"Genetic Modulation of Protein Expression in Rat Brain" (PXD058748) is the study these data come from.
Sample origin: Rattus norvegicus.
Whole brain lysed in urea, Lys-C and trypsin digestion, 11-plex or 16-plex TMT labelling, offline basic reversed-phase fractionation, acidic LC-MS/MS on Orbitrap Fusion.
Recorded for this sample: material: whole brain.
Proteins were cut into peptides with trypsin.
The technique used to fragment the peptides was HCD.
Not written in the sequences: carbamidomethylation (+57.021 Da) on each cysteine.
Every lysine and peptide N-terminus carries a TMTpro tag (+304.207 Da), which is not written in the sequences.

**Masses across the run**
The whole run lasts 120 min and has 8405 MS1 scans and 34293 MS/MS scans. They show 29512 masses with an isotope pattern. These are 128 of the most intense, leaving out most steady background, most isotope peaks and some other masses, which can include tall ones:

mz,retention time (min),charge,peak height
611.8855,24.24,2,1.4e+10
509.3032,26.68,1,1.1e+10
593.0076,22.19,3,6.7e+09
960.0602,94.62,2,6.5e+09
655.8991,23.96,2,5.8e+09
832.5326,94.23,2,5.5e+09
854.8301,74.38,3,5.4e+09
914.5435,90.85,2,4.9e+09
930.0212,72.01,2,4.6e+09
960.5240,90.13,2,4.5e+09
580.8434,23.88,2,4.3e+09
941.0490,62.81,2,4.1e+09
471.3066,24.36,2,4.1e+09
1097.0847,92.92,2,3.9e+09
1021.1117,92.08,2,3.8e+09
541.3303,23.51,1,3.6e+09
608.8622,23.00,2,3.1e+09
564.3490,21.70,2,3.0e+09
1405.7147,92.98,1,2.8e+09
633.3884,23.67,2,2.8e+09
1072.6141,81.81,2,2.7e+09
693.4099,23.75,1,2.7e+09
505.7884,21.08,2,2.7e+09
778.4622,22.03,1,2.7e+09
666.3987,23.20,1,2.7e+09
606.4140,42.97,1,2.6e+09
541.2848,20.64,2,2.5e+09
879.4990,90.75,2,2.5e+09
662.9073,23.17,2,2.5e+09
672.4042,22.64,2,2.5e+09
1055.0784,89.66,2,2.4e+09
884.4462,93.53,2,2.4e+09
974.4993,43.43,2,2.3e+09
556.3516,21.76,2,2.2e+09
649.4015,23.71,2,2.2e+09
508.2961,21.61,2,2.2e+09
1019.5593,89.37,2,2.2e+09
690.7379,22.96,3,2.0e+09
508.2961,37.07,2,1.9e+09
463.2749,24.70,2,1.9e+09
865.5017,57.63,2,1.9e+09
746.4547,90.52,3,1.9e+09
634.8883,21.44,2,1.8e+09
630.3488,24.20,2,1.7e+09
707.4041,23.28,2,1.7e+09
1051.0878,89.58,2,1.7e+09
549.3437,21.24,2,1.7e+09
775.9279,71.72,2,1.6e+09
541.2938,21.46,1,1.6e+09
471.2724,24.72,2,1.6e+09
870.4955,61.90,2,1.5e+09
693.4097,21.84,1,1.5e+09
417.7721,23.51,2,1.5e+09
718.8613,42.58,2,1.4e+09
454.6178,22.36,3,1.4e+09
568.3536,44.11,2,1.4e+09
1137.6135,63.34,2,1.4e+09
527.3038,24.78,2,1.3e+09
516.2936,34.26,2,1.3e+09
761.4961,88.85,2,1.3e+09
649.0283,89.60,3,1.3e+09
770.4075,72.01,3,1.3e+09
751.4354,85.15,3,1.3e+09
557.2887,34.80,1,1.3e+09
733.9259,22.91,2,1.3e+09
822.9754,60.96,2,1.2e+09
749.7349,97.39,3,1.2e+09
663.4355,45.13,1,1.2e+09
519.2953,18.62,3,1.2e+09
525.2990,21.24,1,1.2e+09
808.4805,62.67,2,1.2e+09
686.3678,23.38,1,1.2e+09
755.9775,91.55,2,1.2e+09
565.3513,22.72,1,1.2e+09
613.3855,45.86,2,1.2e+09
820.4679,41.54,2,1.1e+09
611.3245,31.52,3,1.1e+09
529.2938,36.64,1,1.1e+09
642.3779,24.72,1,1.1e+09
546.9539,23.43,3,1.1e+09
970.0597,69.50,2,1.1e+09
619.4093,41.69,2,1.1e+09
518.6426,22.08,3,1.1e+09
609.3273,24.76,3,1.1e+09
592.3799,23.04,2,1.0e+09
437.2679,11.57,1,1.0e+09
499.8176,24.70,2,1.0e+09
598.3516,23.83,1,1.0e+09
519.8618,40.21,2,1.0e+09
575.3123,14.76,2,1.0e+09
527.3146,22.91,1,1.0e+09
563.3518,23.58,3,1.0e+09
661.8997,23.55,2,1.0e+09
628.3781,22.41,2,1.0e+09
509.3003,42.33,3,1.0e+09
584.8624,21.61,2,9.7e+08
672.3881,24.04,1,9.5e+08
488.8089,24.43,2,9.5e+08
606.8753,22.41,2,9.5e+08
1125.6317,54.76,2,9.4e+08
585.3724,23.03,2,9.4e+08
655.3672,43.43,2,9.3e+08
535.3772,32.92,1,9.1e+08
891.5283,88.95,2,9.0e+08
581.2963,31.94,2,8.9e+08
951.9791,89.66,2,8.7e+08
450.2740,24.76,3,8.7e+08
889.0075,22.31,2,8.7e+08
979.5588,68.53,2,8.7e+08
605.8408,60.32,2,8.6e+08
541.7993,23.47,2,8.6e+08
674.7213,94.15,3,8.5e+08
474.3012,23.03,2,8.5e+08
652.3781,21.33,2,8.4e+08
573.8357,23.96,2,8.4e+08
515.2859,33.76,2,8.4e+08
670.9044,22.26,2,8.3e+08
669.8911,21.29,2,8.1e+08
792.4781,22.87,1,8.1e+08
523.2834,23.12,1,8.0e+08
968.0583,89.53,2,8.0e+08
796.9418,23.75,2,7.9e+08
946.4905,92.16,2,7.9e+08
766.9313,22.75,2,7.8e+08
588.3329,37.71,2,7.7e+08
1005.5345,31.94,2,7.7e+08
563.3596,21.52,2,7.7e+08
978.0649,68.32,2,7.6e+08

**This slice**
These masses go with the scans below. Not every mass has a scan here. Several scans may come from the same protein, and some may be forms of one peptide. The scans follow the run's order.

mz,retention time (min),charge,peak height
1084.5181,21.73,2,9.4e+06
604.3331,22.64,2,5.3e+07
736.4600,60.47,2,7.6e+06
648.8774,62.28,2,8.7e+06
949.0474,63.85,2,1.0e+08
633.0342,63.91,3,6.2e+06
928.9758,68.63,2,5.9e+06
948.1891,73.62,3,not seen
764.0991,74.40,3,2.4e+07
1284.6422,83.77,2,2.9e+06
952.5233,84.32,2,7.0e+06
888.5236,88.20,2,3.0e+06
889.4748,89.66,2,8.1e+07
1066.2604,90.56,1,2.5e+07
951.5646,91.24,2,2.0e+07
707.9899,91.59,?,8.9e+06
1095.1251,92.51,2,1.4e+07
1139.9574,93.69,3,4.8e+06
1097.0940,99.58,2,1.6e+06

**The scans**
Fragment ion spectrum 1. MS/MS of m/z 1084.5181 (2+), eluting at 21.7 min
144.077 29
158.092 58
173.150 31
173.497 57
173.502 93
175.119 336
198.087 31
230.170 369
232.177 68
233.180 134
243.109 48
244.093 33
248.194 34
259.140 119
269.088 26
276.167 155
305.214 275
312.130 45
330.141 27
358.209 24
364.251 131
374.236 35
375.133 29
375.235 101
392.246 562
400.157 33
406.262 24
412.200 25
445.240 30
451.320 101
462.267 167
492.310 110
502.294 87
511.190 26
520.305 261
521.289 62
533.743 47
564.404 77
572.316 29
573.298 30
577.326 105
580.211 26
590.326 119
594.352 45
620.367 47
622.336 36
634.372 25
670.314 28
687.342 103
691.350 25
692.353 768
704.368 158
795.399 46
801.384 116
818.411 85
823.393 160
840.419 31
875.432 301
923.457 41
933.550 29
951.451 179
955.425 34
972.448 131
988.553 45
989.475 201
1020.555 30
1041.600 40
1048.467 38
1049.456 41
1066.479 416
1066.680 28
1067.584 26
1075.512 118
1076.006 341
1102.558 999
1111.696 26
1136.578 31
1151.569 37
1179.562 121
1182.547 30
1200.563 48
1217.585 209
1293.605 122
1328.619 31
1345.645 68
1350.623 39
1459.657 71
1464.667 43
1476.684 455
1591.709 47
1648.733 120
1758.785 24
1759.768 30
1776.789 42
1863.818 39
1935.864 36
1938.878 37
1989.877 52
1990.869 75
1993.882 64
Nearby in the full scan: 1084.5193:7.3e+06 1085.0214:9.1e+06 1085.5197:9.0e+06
Fragment assignments:
* 175.119 = y1+
* 276.167 = y2+
* 375.235 = y3+
* 462.267 = y4+
* 590.326 = y5+
* 704.368 = y6+
* 818.411 = y7+
* 875.432 = y8+
* 989.475 = y9+
* 1102.558 = y10+
* 1217.585 = y11+
* 1345.645 = y12+
* 1476.684 = y13+
* 1591.709 = y14+
* 1648.733 = y15+
* 1776.789 = y16+
* 392.246 = b1+
* 520.305 = b2+
* 577.326 = b3+
* 692.353 = b4+
* 823.393 = b5+
* 951.451 = b6+
* 1066.479 = b7+
* 1179.562 = b8+
* 1293.605 = b9+
* 1350.623 = b10+
* 1464.667 = b11+
* 158.092 = y1-NH3+
* 259.140 = y2-NH3+
* 358.209 = y3-NH3+
* 445.240 = y4-NH3+
* 572.316 = y5-H2O+
* 573.298 = y5-NH3+
* 687.342 = y6-NH3+
* 801.384 = y7-NH3+
* 972.448 = y9-NH3+
* 1200.563 = y11-NH3+
* 1328.619 = y12-NH3+
* 1459.657 = y13-NH3+
* 1758.785 = y16-H2O+
* 1759.768 = y16-NH3+
* 502.294 = b2-H2O+
* 1048.467 = b7-H2O+
* 1049.456 = b7-NH3+
* 364.251 = a1+
* 492.310 = a2+
* 795.399 = a5+
* 923.457 = a6+
* 1151.569 = a8+
* 1075.512 = precursor-H2O++
* 1076.006 = precursor-NH3++
* 243.109 = internal NQ
* 244.093 = internal QD
* 312.130 = internal NQS-H2O
* 330.141 = internal NQS
* 375.133 = internal DMQ
* 400.157 = internal NGNN
* 305.214 = intact tag
Best hit: SQGDMQDLNGNNQSVTR, 99%

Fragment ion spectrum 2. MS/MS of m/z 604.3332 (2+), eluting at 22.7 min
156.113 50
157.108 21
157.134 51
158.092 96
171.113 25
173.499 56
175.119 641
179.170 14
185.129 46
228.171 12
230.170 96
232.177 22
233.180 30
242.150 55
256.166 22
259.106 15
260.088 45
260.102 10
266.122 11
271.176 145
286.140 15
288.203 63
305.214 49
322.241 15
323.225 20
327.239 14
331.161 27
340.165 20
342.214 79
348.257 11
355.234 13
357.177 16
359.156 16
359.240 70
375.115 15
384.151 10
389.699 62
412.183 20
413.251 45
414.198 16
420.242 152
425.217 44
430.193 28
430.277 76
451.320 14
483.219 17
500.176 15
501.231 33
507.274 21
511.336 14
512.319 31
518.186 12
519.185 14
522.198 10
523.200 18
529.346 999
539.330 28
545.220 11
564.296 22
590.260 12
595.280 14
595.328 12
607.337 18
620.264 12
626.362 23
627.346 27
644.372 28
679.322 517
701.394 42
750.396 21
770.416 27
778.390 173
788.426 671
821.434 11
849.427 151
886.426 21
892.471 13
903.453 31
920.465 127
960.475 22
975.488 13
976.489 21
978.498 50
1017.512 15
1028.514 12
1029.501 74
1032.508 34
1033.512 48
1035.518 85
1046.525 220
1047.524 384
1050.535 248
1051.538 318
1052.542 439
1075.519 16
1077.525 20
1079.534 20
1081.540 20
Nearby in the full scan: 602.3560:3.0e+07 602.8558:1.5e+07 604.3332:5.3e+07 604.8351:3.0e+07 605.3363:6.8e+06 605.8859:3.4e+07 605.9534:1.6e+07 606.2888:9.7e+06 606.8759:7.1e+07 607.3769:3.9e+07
Fragment assignments:
* 175.119 = y1+
* 288.203 = y2+
* 359.240 = y3+
* 430.277 = y4+
* 529.346 = y5+
* 644.372 = y6+
* 701.394 = y7+
* 788.426 = y8+
* 420.242 = b1+
* 507.274 = b2+
* 564.296 = b3+
* 679.322 = b4+
* 778.390 = b5+
* 849.427 = b6+
* 920.465 = b7+
* 157.108 = y1-H2O+
* 158.092 = y1-NH3+
* 271.176 = y2-NH3+
* 342.214 = y3-NH3+
* 413.251 = y4-NH3+
* 512.319 = y5-NH3+
* 626.362 = y6-H2O+
* 627.346 = y6-NH3+
* 770.416 = y8-H2O+
* 750.396 = a5+
* 821.434 = a6+
* 892.471 = a7+
* 595.328 = precursor-H2O++
* 157.134 = internal AL-CO
* 171.113 = internal VA
* 185.129 = internal AL
* 242.150 = internal VAA
* 256.166 = internal AAL
* 260.088 = internal SGD
* 286.140 = internal DVA
* 355.234 = internal VAAL
* 357.177 = internal DVAA
* 359.156 = internal SGDV
* 305.214 = intact tag
Best hit: DSGDVAALR, 99%

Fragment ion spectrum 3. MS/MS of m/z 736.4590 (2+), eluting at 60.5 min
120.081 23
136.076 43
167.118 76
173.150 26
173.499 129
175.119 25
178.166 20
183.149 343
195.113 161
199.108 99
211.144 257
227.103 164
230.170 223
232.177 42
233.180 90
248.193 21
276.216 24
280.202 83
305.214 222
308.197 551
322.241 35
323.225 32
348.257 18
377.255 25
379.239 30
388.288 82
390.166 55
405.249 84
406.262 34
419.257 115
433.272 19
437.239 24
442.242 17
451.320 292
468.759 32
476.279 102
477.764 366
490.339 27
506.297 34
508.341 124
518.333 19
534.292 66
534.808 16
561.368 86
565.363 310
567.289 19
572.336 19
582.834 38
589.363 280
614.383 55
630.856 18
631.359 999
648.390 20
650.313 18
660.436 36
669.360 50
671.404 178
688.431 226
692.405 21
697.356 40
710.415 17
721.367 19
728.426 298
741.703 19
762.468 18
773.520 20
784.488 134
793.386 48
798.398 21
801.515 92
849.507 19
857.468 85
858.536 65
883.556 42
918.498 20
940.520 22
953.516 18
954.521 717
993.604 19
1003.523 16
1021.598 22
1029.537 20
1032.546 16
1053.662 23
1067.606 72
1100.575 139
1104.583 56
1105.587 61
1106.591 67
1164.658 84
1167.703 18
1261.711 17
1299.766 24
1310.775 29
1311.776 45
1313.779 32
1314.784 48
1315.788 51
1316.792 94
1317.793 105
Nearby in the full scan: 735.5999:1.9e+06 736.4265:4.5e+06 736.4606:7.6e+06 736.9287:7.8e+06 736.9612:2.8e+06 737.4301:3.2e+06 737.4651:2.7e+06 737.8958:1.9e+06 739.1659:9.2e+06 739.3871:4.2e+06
Fragment assignments:
* 451.320 = y1+
* 614.383 = y2+
* 671.404 = y3+
* 784.488 = y4+
* 883.556 = y5+
* 1053.662 = y7+
* 419.257 = b1+
* 476.279 = b2+
* 589.363 = b3+
* 688.431 = b4+
* 801.515 = b5+
* 858.536 = b6+
* 1021.598 = b7+
* 572.336 = b3-NH3+
* 561.368 = a3+
* 660.436 = a4+
* 773.520 = a5+
* 993.604 = a7+
* 136.076 = imm. Y
* 305.214 = intact tag
Best hit: NGLVLGYK, 99%

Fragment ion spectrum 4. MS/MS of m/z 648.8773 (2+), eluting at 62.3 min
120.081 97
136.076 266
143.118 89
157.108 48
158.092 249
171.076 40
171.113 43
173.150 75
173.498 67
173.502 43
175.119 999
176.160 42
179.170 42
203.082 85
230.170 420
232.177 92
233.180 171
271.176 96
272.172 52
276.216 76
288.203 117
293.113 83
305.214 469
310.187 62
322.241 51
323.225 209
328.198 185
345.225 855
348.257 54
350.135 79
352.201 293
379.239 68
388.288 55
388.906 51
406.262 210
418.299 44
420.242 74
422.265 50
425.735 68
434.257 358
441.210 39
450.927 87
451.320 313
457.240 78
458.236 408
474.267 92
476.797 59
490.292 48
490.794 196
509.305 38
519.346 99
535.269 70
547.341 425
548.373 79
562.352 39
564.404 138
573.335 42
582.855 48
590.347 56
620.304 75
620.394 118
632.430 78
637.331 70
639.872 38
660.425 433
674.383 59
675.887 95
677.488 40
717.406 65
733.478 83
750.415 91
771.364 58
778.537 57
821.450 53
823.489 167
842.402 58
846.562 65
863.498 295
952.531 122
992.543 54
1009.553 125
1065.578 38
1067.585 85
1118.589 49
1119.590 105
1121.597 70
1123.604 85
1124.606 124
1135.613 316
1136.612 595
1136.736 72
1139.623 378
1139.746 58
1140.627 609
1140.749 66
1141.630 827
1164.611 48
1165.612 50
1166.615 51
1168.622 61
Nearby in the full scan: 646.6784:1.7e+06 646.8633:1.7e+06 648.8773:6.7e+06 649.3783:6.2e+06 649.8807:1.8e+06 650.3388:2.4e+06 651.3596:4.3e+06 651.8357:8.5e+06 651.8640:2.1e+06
Fragment assignments:
* 175.119 = y1+
* 288.203 = y2+
* 345.225 = y3+
* 474.267 = y4+
* 637.331 = y5+
* 750.415 = y6+
* 863.498 = y7+
* 434.257 = b1+
* 547.341 = b2+
* 660.425 = b3+
* 823.489 = b4+
* 952.531 = b5+
* 1009.553 = b6+
* 157.108 = y1-H2O+
* 158.092 = y1-NH3+
* 271.176 = y2-NH3+
* 328.198 = y3-NH3+
* 457.240 = y4-NH3+
* 620.304 = y5-NH3+
* 406.262 = a1+
* 519.346 = a2+
* 632.430 = a3+
* 639.872 = precursor-H2O++
* 350.135 = internal YEG
* 136.076 = imm. Y
* 305.214 = intact tag
Best hit: ELLYEGLR, 99%

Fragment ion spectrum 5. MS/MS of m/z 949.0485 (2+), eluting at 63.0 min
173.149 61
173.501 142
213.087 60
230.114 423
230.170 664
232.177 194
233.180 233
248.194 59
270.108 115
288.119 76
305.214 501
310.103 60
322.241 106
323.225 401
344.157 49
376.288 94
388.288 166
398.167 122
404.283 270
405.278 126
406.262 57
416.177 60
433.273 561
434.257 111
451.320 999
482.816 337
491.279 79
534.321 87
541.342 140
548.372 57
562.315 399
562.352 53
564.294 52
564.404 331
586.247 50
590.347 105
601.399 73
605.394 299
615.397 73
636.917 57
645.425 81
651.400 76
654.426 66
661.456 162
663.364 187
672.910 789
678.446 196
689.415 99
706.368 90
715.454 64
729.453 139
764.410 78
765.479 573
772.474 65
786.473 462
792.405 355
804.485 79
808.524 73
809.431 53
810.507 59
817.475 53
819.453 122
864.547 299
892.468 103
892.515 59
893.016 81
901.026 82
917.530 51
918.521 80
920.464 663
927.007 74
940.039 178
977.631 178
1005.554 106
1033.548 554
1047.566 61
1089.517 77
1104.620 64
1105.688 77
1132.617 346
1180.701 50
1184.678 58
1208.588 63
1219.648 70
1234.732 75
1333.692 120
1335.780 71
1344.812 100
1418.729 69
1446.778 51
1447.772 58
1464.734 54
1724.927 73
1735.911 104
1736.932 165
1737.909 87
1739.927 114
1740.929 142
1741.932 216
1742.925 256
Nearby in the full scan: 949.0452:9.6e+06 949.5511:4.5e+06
Fragment assignments:
* 451.320 = y1+
* 564.404 = y2+
* 678.446 = y3+
* 765.479 = y4+
* 864.547 = y5+
* 977.631 = y6+
* 1105.688 = y7+
* 1234.732 = y8+
* 1335.780 = y9+
* 433.273 = b1+
* 562.315 = b2+
* 663.364 = b3+
* 792.405 = b4+
* 920.464 = b5+
* 1033.548 = b6+
* 1132.617 = b7+
* 1219.648 = b8+
* 1333.692 = b9+
* 1446.778 = b10+
* 405.278 = a1+
* 534.321 = a2+
* 764.410 = a4+
* 892.468 = a5+
* 1005.554 = a6+
* 1104.620 = a7+
* 940.039 = precursor-H2O++
* 305.214 = intact tag
* 1447.772 = b10+ M+1
Best hit: QETEQLVSNLK, 99%

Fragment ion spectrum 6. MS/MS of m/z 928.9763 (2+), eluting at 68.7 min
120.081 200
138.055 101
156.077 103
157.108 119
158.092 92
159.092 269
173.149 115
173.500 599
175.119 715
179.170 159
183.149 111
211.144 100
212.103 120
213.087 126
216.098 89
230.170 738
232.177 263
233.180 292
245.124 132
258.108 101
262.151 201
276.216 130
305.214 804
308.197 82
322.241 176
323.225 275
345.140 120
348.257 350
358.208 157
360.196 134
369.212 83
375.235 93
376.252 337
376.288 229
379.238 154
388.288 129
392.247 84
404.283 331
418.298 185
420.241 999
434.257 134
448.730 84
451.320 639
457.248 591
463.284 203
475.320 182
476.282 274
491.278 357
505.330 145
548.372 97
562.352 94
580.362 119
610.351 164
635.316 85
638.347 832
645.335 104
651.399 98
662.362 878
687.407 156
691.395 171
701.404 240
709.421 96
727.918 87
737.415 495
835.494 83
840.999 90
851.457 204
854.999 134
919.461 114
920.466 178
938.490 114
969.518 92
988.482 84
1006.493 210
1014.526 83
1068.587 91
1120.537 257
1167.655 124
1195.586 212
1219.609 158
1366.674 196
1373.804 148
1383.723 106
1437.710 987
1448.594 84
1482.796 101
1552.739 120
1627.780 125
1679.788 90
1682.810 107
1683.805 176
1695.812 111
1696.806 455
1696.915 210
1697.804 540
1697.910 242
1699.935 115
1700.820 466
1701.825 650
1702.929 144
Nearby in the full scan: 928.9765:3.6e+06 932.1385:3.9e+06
Fragment assignments:
* 175.119 = y1+
* 262.151 = y2+
* 375.235 = y3+
* 476.282 = y4+
* 662.362 = y5+
* 919.461 = y7+
* 1006.493 = y8+
* 1120.537 = y9+
* 1219.609 = y10+
* 1366.674 = y11+
* 1437.710 = y12+
* 420.241 = b1+
* 491.278 = b2+
* 638.347 = b3+
* 737.415 = b4+
* 851.457 = b5+
* 938.490 = b6+
* 1195.586 = b8+
* 157.108 = y1-H2O+
* 158.092 = y1-NH3+
* 245.124 = y2-NH3+
* 358.208 = y3-NH3+
* 645.335 = y5-NH3+
* 988.482 = y8-H2O+
* 392.247 = a1+
* 463.284 = a2+
* 610.351 = a3+
* 709.421 = a4+
* 920.466 = precursor-NH3++
* 345.140 = internal SQE
* 120.081 = imm. F
* 159.092 = imm. W
* 305.214 = intact tag
Best hit: DAFVNSQEWTLSR, 99%

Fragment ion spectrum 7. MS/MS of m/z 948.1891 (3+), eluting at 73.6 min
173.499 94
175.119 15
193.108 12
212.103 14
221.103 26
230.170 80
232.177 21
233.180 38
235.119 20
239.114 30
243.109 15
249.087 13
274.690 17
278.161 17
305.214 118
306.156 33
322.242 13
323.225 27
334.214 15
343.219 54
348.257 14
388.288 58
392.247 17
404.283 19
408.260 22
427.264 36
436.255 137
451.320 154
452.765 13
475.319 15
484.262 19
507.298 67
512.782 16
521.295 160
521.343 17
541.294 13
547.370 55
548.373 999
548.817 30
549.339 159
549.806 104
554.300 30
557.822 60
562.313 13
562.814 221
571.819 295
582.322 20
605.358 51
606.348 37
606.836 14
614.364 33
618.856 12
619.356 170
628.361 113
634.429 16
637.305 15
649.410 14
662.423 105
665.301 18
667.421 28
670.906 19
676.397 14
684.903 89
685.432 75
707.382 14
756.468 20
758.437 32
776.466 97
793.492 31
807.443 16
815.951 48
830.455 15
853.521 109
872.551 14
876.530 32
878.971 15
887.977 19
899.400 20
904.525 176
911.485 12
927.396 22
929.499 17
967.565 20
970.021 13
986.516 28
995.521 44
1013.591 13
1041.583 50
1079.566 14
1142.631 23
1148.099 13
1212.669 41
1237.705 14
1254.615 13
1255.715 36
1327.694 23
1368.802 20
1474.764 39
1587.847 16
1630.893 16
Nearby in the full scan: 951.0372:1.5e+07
Fragment assignments:
* 451.320 = y1+
* 548.373 = y2+
* 274.690 = y2++
* 685.432 = y3+
* 343.219 = y3++
* 756.468 = y4+
* 853.521 = y5+
* 427.264 = y5++
* 967.565 = y6+
* 1212.669 = y9+
* 606.836 = y9++
* 1327.694 = y10+
* 1474.764 = y11+
* 1587.847 = y12+
* 970.021 = y15++
* 436.255 = b1+
* 549.339 = b2+
* 662.423 = b3+
* 776.466 = b4+
* 904.525 = b5+
* 1041.583 = b6+
* 521.295 = b6++
* 1142.631 = b7+
* 571.819 = b7++
* 1255.715 = b8+
* 628.361 = b8++
* 1368.802 = b9+
* 684.903 = b9++
* 758.437 = b10++
* 1630.893 = b11+
* 815.951 = b11++
* 887.977 = b13++
* 995.521 = b15++
* 1079.566 = b17++
* 1148.099 = b18++
* 667.421 = y3-H2O+
* 512.782 = b6-NH3++
* 562.814 = b7-H2O++
* 1237.705 = b8-H2O+
* 619.356 = b8-H2O++
* 807.443 = b11-NH3++
* 878.971 = b13-H2O++
* 929.499 = b14-H2O++
* 986.516 = b15-H2O++
* 408.260 = a1+
* 521.343 = a2+
* 634.429 = a3+
* 876.530 = a5+
* 1013.591 = a6+
* 212.103 = internal NP
* 221.103 = internal HT-H2O
* 235.119 = internal HP
* 239.114 = internal HT
* 243.109 = internal NQ
* 306.156 = internal PAH
* 305.214 = intact tag
Best hit: MLINQHTLIFDGSTNPAHPK, 99%

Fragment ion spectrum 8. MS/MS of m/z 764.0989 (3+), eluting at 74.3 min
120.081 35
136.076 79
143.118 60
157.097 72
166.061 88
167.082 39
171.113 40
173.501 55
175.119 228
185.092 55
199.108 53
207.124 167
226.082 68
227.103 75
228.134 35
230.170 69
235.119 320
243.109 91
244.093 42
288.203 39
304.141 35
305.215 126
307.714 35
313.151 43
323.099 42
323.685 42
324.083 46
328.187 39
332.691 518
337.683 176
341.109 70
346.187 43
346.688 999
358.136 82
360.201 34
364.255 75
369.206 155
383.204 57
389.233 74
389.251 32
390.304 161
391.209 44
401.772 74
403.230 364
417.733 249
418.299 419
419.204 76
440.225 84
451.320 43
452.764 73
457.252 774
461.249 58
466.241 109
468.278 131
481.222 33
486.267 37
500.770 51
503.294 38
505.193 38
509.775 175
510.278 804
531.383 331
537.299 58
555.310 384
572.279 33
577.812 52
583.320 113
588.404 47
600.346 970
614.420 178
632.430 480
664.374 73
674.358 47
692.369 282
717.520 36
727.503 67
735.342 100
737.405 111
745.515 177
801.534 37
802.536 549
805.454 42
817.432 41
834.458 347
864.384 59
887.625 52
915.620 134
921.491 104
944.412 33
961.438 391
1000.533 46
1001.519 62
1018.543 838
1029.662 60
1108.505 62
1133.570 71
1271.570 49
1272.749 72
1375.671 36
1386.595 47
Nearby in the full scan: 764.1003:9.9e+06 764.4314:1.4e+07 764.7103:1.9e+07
Fragment assignments:
* 175.119 = y1+
* 288.203 = y2+
* 389.251 = y3+
* 503.294 = y4+
* 600.346 = y5+
* 737.405 = y6+
* 369.206 = y6++
* 834.458 = y7+
* 417.733 = y7++
* 921.491 = y8+
* 461.249 = y8++
* 1018.543 = y9+
* 509.775 = y9++
* 1133.570 = y10+
* 1375.671 = y12+
* 418.299 = b1+
* 531.383 = b2+
* 632.430 = b3+
* 745.515 = b4+
* 802.536 = b5+
* 915.620 = b6+
* 1029.662 = b7+
* 1272.749 = b9+
* 486.267 = y4-NH3+
* 583.320 = y5-NH3+
* 360.201 = y6-H2O++
* 817.432 = y7-NH3+
* 1000.533 = y9-H2O+
* 1001.519 = y9-NH3+
* 500.770 = y9-H2O++
* 614.420 = b3-H2O+
* 727.503 = b4-H2O+
* 390.304 = a1+
* 717.520 = a4+
* 887.625 = a6+
* 143.118 = internal LG-CO
* 157.097 = internal PS-CO
* 167.082 = internal PS-H2O
* 171.113 = internal LG
* 185.092 = internal PS
* 207.124 = internal PH-CO
* 228.134 = internal LN
* 235.119 = internal PH
* 243.109 = internal NQ
* 244.093 = internal QD
* 313.151 = internal PNT
* 358.136 = internal NQD
* 419.204 = internal PSPH
* 305.215 = intact tag
Best hit: ILTLGLNQDPSPHPNTLR, 99%

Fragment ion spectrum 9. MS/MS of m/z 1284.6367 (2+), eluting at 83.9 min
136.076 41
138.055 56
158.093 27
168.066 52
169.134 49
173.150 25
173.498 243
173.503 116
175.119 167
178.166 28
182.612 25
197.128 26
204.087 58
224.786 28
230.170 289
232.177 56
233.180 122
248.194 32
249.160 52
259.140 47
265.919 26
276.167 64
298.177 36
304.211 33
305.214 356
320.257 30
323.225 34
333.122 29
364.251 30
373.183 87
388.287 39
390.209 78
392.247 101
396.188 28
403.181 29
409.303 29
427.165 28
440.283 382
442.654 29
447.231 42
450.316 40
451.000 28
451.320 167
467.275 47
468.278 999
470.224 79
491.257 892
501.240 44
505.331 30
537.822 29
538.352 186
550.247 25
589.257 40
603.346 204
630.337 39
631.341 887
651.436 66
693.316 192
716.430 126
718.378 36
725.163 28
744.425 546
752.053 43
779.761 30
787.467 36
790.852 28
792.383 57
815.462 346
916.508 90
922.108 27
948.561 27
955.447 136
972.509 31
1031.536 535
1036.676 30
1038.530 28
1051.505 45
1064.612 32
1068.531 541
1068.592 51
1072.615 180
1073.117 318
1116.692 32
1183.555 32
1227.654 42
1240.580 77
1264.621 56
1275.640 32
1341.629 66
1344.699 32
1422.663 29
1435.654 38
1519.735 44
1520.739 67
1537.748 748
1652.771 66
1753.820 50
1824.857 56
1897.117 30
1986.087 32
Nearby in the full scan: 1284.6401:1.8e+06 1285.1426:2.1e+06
Fragment assignments:
* 175.119 = y1+
* 276.167 = y2+
* 390.209 = y3+
* 491.257 = y4+
* 693.316 = y6+
* 792.383 = y7+
* 955.447 = y8+
* 1068.531 = y9+
* 1183.555 = y10+
* 1240.580 = y11+
* 1341.629 = y12+
* 1537.748 = y14+
* 1652.771 = y15+
* 1753.820 = y16+
* 1824.857 = y17+
* 468.278 = b1+
* 631.341 = b2+
* 744.425 = b3+
* 815.462 = b4+
* 916.508 = b5+
* 1031.536 = b6+
* 1227.654 = b8+
* 158.093 = y1-NH3+
* 259.140 = y2-NH3+
* 373.183 = y3-NH3+
* 589.257 = y5-NH3+
* 1051.505 = y9-NH3+
* 1519.735 = y14-H2O+
* 440.283 = a1+
* 603.346 = a2+
* 716.430 = a3+
* 787.467 = a4+
* 1275.640 = precursor-H2O++
* 169.134 = internal PV-CO
* 197.128 = internal PV
* 298.177 = internal PVT
* 403.181 = internal VSDT
* 470.224 = internal PVTGD
* 136.076 = imm. Y
* 305.214 = intact tag
* 1520.739 = y14-H2O+ M+1
Best hit: YYLATDPVTGDLYVSDTNTR, 99%

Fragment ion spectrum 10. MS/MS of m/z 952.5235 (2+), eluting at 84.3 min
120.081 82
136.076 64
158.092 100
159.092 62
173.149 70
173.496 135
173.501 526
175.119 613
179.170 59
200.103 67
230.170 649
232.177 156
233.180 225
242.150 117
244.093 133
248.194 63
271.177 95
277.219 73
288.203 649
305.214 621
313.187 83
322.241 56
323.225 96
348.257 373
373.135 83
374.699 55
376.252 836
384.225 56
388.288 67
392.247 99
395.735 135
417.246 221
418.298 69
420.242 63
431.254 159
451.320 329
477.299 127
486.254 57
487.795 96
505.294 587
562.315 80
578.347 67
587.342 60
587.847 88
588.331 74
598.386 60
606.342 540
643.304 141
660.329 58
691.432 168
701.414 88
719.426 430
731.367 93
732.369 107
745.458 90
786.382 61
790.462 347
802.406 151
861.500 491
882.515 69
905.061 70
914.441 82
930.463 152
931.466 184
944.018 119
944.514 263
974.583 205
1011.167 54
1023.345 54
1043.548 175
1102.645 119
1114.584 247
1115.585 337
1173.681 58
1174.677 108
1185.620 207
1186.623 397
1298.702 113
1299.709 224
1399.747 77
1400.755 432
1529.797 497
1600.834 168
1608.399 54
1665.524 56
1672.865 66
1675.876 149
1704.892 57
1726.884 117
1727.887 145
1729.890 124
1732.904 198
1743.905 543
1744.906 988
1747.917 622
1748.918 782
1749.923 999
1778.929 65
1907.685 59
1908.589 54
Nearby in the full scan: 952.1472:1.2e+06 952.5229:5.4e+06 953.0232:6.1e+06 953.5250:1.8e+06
Fragment assignments:
* 175.119 = y1+
* 288.203 = y2+
* 417.246 = y3+
* 660.329 = y5+
* 731.367 = y6+
* 802.406 = y7+
* 930.463 = y8+
* 1043.548 = y9+
* 1114.584 = y10+
* 1185.620 = y11+
* 1298.702 = y12+
* 1399.747 = y13+
* 376.252 = b1+
* 505.294 = b2+
* 606.342 = b3+
* 719.426 = b4+
* 790.462 = b5+
* 861.500 = b6+
* 974.583 = b7+
* 1102.645 = b8+
* 1173.681 = b9+
* 158.092 = y1-NH3+
* 271.177 = y2-NH3+
* 643.304 = y5-NH3+
* 588.331 = b3-H2O+
* 701.414 = b4-H2O+
* 348.257 = a1+
* 477.299 = a2+
* 578.347 = a3+
* 691.432 = a4+
* 944.018 = precursor-NH3++
* 313.187 = internal ALQ
* 373.135 = internal NEE
* 384.225 = internal AALQ
* 305.214 = intact tag
* 944.514 = precursor-NH3++ M+1
* 1115.585 = y10+ M+1
Best hit: AETLAALQAANEELR, 99%

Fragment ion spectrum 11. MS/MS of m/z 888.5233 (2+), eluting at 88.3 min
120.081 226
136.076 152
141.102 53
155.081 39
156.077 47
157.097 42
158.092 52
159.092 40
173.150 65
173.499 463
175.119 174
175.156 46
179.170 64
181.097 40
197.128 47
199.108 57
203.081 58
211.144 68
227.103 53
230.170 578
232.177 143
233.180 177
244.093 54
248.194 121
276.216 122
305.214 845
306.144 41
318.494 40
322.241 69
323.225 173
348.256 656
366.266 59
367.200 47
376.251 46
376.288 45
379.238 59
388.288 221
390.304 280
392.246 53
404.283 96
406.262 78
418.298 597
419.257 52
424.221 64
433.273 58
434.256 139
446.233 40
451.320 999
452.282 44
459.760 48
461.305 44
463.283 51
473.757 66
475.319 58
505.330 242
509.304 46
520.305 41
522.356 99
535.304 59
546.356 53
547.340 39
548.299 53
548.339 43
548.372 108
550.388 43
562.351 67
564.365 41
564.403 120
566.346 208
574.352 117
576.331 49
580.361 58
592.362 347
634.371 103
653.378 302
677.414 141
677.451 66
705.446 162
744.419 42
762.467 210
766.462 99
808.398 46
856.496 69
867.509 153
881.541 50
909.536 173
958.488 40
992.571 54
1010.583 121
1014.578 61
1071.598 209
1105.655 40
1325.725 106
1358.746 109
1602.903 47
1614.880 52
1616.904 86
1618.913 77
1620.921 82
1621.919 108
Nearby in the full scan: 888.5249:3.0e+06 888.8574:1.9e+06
Fragment assignments:
* 451.320 = y1+
* 566.346 = y2+
* 653.378 = y3+
* 766.462 = y4+
* 867.509 = y5+
* 434.256 = y5++
* 1014.578 = y6+
* 1071.598 = y7+
* 1358.746 = y10+
* 418.298 = b1+
* 505.330 = b2+
* 592.362 = b3+
* 705.446 = b4+
* 762.467 = b5+
* 909.536 = b6+
* 1010.583 = b7+
* 1325.725 = b10+
* 548.339 = y2-H2O+
* 574.352 = b3-H2O+
* 992.571 = b7-H2O+
* 1105.655 = b8-H2O+
* 390.304 = a1+
* 564.365 = a3+
* 677.451 = a4+
* 881.541 = a6+
* 306.144 = internal GFT
* 120.081 = imm. F
* 305.214 = intact tag
Best hit: ISSIGFTLSDK, 99%

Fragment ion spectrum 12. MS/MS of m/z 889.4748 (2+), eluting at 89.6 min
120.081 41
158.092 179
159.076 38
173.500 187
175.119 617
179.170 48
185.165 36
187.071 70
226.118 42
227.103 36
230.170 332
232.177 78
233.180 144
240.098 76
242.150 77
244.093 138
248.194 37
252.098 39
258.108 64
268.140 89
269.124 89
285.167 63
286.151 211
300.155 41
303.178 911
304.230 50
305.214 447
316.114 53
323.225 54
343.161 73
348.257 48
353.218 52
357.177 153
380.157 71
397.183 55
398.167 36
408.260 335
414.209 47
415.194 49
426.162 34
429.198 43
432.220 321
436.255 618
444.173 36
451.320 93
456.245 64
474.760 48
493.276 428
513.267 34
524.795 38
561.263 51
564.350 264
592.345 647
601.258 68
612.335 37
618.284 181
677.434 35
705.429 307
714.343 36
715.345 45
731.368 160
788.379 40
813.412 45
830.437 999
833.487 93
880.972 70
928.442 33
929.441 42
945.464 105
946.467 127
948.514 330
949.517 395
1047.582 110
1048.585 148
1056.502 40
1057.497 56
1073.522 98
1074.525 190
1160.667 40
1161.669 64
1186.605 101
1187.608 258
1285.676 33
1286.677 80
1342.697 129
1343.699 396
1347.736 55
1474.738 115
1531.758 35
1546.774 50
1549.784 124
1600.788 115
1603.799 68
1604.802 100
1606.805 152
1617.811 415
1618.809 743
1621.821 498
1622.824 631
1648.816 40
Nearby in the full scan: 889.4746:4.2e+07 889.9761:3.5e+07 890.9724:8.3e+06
Fragment assignments:
* 175.119 = y1+
* 303.178 = y2+
* 432.220 = y3+
* 561.263 = y4+
* 618.284 = y5+
* 731.368 = y6+
* 830.437 = y7+
* 945.464 = y8+
* 1073.522 = y9+
* 1186.605 = y10+
* 1285.676 = y11+
* 1342.697 = y12+
* 436.255 = b1+
* 493.276 = b2+
* 592.345 = b3+
* 705.429 = b4+
* 833.487 = b5+
* 948.514 = b6+
* 1047.582 = b7+
* 1160.667 = b8+
* 158.092 = y1-NH3+
* 285.167 = y2-H2O+
* 286.151 = y2-NH3+
* 414.209 = y3-H2O+
* 415.194 = y3-NH3+
* 601.258 = y5-NH3+
* 714.343 = y6-NH3+
* 813.412 = y7-NH3+
* 928.442 = y8-NH3+
* 1056.502 = y9-NH3+
* 408.260 = a1+
* 564.350 = a3+
* 677.434 = a4+
* 159.076 = internal GE-CO
* 187.071 = internal GE
* 240.098 = internal EQ-H2O
* 242.150 = internal IQ
* 244.093 = internal QD
* 258.108 = internal EQ
* 300.155 = internal LGE
* 316.114 = internal GEE
* 343.161 = internal QDV
* 357.177 = internal IQD
* 429.198 = internal LGEE
* 444.173 = internal GEEQ
* 456.245 = internal VIQD
* 305.214 = intact tag
* 949.517 = b6+ M+1
Best hit: MGVIQDVLGEEQR, 99%

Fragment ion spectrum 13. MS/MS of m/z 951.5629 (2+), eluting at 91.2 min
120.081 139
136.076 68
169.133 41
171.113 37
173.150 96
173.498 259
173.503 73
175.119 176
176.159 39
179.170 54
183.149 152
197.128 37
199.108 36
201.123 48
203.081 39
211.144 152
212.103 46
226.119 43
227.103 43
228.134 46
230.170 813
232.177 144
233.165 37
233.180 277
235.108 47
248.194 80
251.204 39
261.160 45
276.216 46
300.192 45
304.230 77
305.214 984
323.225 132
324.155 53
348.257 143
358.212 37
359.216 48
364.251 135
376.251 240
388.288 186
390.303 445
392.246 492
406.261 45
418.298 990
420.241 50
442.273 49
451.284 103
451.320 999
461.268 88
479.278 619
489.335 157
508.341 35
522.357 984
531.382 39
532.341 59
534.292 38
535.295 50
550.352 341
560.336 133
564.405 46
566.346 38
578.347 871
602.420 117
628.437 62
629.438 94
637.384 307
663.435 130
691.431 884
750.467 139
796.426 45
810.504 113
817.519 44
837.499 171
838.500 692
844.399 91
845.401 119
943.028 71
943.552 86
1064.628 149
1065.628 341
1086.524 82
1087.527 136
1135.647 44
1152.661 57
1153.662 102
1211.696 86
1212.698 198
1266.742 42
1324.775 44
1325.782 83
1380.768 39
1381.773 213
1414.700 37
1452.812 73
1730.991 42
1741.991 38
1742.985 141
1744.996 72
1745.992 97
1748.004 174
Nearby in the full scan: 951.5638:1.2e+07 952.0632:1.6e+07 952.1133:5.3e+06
Fragment assignments:
* 451.320 = y1+
* 522.357 = y2+
* 637.384 = y3+
* 750.467 = y4+
* 837.499 = y5+
* 1064.628 = y7+
* 1211.696 = y8+
* 1324.775 = y9+
* 392.246 = b1+
* 479.278 = b2+
* 578.347 = b3+
* 691.431 = b4+
* 838.500 = b5+
* 1065.628 = b7+
* 1152.661 = b8+
* 1380.768 = b10+
* 461.268 = b2-H2O+
* 560.336 = b3-H2O+
* 364.251 = a1+
* 451.284 = a2+
* 550.352 = a3+
* 663.435 = a4+
* 810.504 = a5+
* 201.123 = internal SL
* 228.134 = internal LN
* 233.165 = internal LF-CO
* 261.160 = internal LF
* 300.192 = internal SVL
* 120.081 = imm. F
* 305.214 = intact tag
Best hit: SSVLFLNSLDAK, 99%

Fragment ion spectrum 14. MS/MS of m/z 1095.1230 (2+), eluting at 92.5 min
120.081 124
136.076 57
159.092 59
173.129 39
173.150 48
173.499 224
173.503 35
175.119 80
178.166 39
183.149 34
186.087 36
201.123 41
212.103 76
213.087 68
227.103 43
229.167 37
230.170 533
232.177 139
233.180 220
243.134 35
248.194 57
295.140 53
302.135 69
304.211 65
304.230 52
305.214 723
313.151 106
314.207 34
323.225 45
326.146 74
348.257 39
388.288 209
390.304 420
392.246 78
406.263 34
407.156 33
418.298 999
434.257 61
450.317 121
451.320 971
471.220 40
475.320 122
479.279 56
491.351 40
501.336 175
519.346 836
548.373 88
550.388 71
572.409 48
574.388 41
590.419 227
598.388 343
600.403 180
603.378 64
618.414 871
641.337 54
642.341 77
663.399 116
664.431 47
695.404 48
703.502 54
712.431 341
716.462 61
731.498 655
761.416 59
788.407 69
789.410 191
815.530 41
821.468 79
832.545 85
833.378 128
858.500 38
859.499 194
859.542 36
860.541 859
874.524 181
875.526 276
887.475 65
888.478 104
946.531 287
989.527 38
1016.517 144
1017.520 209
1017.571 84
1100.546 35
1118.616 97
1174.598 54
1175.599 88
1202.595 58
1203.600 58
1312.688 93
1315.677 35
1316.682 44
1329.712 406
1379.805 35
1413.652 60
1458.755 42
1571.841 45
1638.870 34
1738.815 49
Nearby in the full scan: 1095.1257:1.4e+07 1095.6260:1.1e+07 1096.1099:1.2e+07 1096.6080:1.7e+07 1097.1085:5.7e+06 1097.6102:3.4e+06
Fragment assignments:
* 451.320 = y1+
* 598.388 = y2+
* 712.431 = y3+
* 859.499 = y4+
* 946.531 = y5+
* 1017.571 = y6+
* 1118.616 = y7+
* 1329.712 = y9+
* 1458.755 = y10+
* 1571.841 = y11+
* 418.298 = b1+
* 519.346 = b2+
* 618.414 = b3+
* 731.498 = b4+
* 860.541 = b5+
* 695.404 = y3-NH3+
* 1312.688 = y9-NH3+
* 501.336 = b2-H2O+
* 600.403 = b3-H2O+
* 390.304 = a1+
* 491.351 = a2+
* 590.419 = a3+
* 703.502 = a4+
* 832.545 = a5+
* 173.129 = internal TV-CO
* 201.123 = internal TV
* 212.103 = internal PN
* 227.103 = internal EP
* 243.134 = internal LE
* 295.140 = internal PNT-H2O
* 313.151 = internal PNT
* 314.207 = internal TVL
* 471.220 = internal PNTAS
* 120.081 = imm. F
* 305.214 = intact tag
Best hit: LTVLEPNTASFNFK, 99%

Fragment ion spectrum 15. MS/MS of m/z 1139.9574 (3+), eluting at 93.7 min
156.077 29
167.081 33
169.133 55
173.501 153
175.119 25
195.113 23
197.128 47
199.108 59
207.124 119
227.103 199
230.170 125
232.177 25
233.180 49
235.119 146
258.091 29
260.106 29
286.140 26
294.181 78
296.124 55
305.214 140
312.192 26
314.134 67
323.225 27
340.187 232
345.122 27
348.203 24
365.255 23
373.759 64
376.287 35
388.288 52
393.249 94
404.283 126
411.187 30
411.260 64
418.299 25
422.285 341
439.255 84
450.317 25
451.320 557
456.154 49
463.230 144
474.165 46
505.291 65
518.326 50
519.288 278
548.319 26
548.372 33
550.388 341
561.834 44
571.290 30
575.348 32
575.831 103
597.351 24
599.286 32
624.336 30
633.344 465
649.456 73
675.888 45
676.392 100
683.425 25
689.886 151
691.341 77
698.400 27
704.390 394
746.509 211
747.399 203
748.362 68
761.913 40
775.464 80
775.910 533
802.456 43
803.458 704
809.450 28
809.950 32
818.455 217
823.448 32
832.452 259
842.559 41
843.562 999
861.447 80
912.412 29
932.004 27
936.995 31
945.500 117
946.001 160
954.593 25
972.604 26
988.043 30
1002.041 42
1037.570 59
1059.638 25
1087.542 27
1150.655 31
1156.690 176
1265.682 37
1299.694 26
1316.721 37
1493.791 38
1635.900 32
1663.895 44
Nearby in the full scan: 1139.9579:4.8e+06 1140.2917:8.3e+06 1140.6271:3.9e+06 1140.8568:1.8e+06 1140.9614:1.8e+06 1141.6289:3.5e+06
Fragment assignments:
* 451.320 = y1+
* 550.388 = y2+
* 649.456 = y3+
* 746.509 = y4+
* 373.759 = y4++
* 843.562 = y5+
* 422.285 = y5++
* 972.604 = y6+
* 1059.638 = y7+
* 1156.690 = y8+
* 1316.721 = y9+
* 404.283 = b1+
* 518.326 = b2+
* 575.348 = b3+
* 704.390 = b4+
* 803.458 = b5+
* 1037.570 = b7+
* 519.288 = b7++
* 1150.655 = b8+
* 575.831 = b8++
* 1265.682 = b9+
* 633.344 = b9++
* 689.886 = b10++
* 1493.791 = b11+
* 747.399 = b11++
* 775.910 = b12++
* 1663.895 = b13+
* 832.452 = b13++
* 945.500 = b15++
* 1002.041 = b16++
* 954.593 = y6-H2O+
* 1299.694 = y9-NH3+
* 624.336 = b9-H2O++
* 823.448 = b13-H2O++
* 936.995 = b15-NH3++
* 376.287 = a1+
* 676.392 = a4+
* 775.464 = a5+
* 1635.900 = a13+
* 169.133 = internal VP-CO
* 195.113 = internal PP
* 197.128 = internal VP
* 199.108 = internal PE-CO
* 207.124 = internal PH-CO
* 227.103 = internal PE
* 235.119 = internal PH
* 258.091 = internal CP
* 260.106 = internal VC
* 286.140 = internal GEV
* 294.181 = internal PPV
* 296.124 = internal PSE-H2O
* 314.134 = internal PSE
* 340.187 = internal LPE
* 345.122 = internal CPS
* 348.203 = internal PHL
* 393.249 = internal PPVV
* 411.187 = internal PSEP
* 439.255 = internal PEIV
* 463.230 = internal EVPH
* 474.165 = internal CPSE
* 599.286 = internal PEIVC
* 691.341 = internal PHLDID
* 305.214 = intact tag
* 946.001 = b15++ M+1
Best hit: VNGEVPHLDIDGLPEIVCPSEPPVVK, 99%

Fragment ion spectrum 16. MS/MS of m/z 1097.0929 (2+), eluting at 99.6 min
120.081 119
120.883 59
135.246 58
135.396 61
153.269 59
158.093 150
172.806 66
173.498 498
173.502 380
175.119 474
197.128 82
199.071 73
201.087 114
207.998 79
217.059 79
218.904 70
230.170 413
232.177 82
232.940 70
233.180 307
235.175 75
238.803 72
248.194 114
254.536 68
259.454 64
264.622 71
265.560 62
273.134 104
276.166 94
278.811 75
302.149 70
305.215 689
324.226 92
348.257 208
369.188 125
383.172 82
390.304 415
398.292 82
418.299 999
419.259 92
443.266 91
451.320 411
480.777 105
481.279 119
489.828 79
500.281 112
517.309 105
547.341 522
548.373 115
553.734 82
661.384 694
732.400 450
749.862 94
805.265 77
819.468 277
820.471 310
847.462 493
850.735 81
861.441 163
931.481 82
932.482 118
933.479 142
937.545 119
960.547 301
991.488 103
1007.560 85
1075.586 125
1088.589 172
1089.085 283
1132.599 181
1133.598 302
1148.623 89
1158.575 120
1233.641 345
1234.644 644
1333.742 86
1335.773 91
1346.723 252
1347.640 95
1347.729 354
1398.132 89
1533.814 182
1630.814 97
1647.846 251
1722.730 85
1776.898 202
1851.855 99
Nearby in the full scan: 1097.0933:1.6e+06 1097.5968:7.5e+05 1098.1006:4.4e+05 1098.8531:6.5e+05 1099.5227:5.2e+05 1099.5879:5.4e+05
Fragment assignments:
* 175.119 = y1+
* 276.166 = y2+
* 517.309 = y4+
* 732.400 = y6+
* 861.441 = y7+
* 932.482 = y8+
* 1132.599 = y10+
* 1233.641 = y11+
* 1346.723 = y12+
* 418.299 = b1+
* 547.341 = b2+
* 661.384 = b3+
* 847.462 = b4+
* 960.547 = b5+
* 1148.623 = b7+
* 158.093 = y1-NH3+
* 500.281 = y4-NH3+
* 390.304 = a1+
* 819.468 = a4+
* 1088.589 = precursor-NH3++
* 305.215 = intact tag
* 1089.085 = precursor-NH3++ M+1
* 1347.729 = y12+ M+1
Best hit: LENWITSLAESQLQTR, 99%

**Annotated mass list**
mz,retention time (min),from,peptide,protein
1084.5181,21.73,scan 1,SQGDMQDLNGNNQSVTR,Stat3
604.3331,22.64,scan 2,DSGDVAALR,Stat3
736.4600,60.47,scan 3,NGLVLGYK,Sdk2
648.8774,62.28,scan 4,ELLYEGLR,Sdk2
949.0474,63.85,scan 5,QETEQLVSNLK,Myo5a
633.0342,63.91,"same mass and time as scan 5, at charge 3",QETEQLVSNLK,Myo5a
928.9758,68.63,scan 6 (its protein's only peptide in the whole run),DAFVNSQEWTLSR,Agap1 (rests on one peptide)
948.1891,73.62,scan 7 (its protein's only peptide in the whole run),MLINQHTLIFDGSTNPAHPK,Pdk2 (rests on one peptide)
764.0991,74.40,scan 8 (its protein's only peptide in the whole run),ILTLGLNQDPSPHPNTLR,Rbsn (rests on one peptide)
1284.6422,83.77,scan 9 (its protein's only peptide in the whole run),YYLATDPVTGDLYVSDTNTR,a variant or close relative of Tenm4 (rests on one peptide)
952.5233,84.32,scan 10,AETLAALQAANEELR,Jakmip3
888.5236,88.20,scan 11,ISSIGFTLSDK,Ndufaf1
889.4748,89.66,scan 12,MGVIQDVLGEEQR,Arhgap35
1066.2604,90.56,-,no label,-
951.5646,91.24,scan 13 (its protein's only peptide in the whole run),SSVLFLNSLDAK,Dnajc10 (rests on one peptide)
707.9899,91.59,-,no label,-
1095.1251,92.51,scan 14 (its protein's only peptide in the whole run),LTVLEPNTASFNFK,Mtmr6 (rests on one peptide)
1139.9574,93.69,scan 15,VNGEVPHLDIDGLPEIVCPSEPPVVK,Epb41l2
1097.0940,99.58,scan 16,LENWITSLAESQLQTR,Stat3

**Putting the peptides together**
- Scans 1, 2 and 16: 3 peptides of Signal transducer and activator of transcription 3 (Stat3, P52631). These scans cover residues 181-197, 263-278 and 371-379 of its 770 residues.
- Scans 3 and 4: 2 peptides of Sidekick cell adhesion molecule 2 (Sdk2, A0A0G2K999). These scans cover residues 1232-1239 and 1546-1553 of its 2175 residues.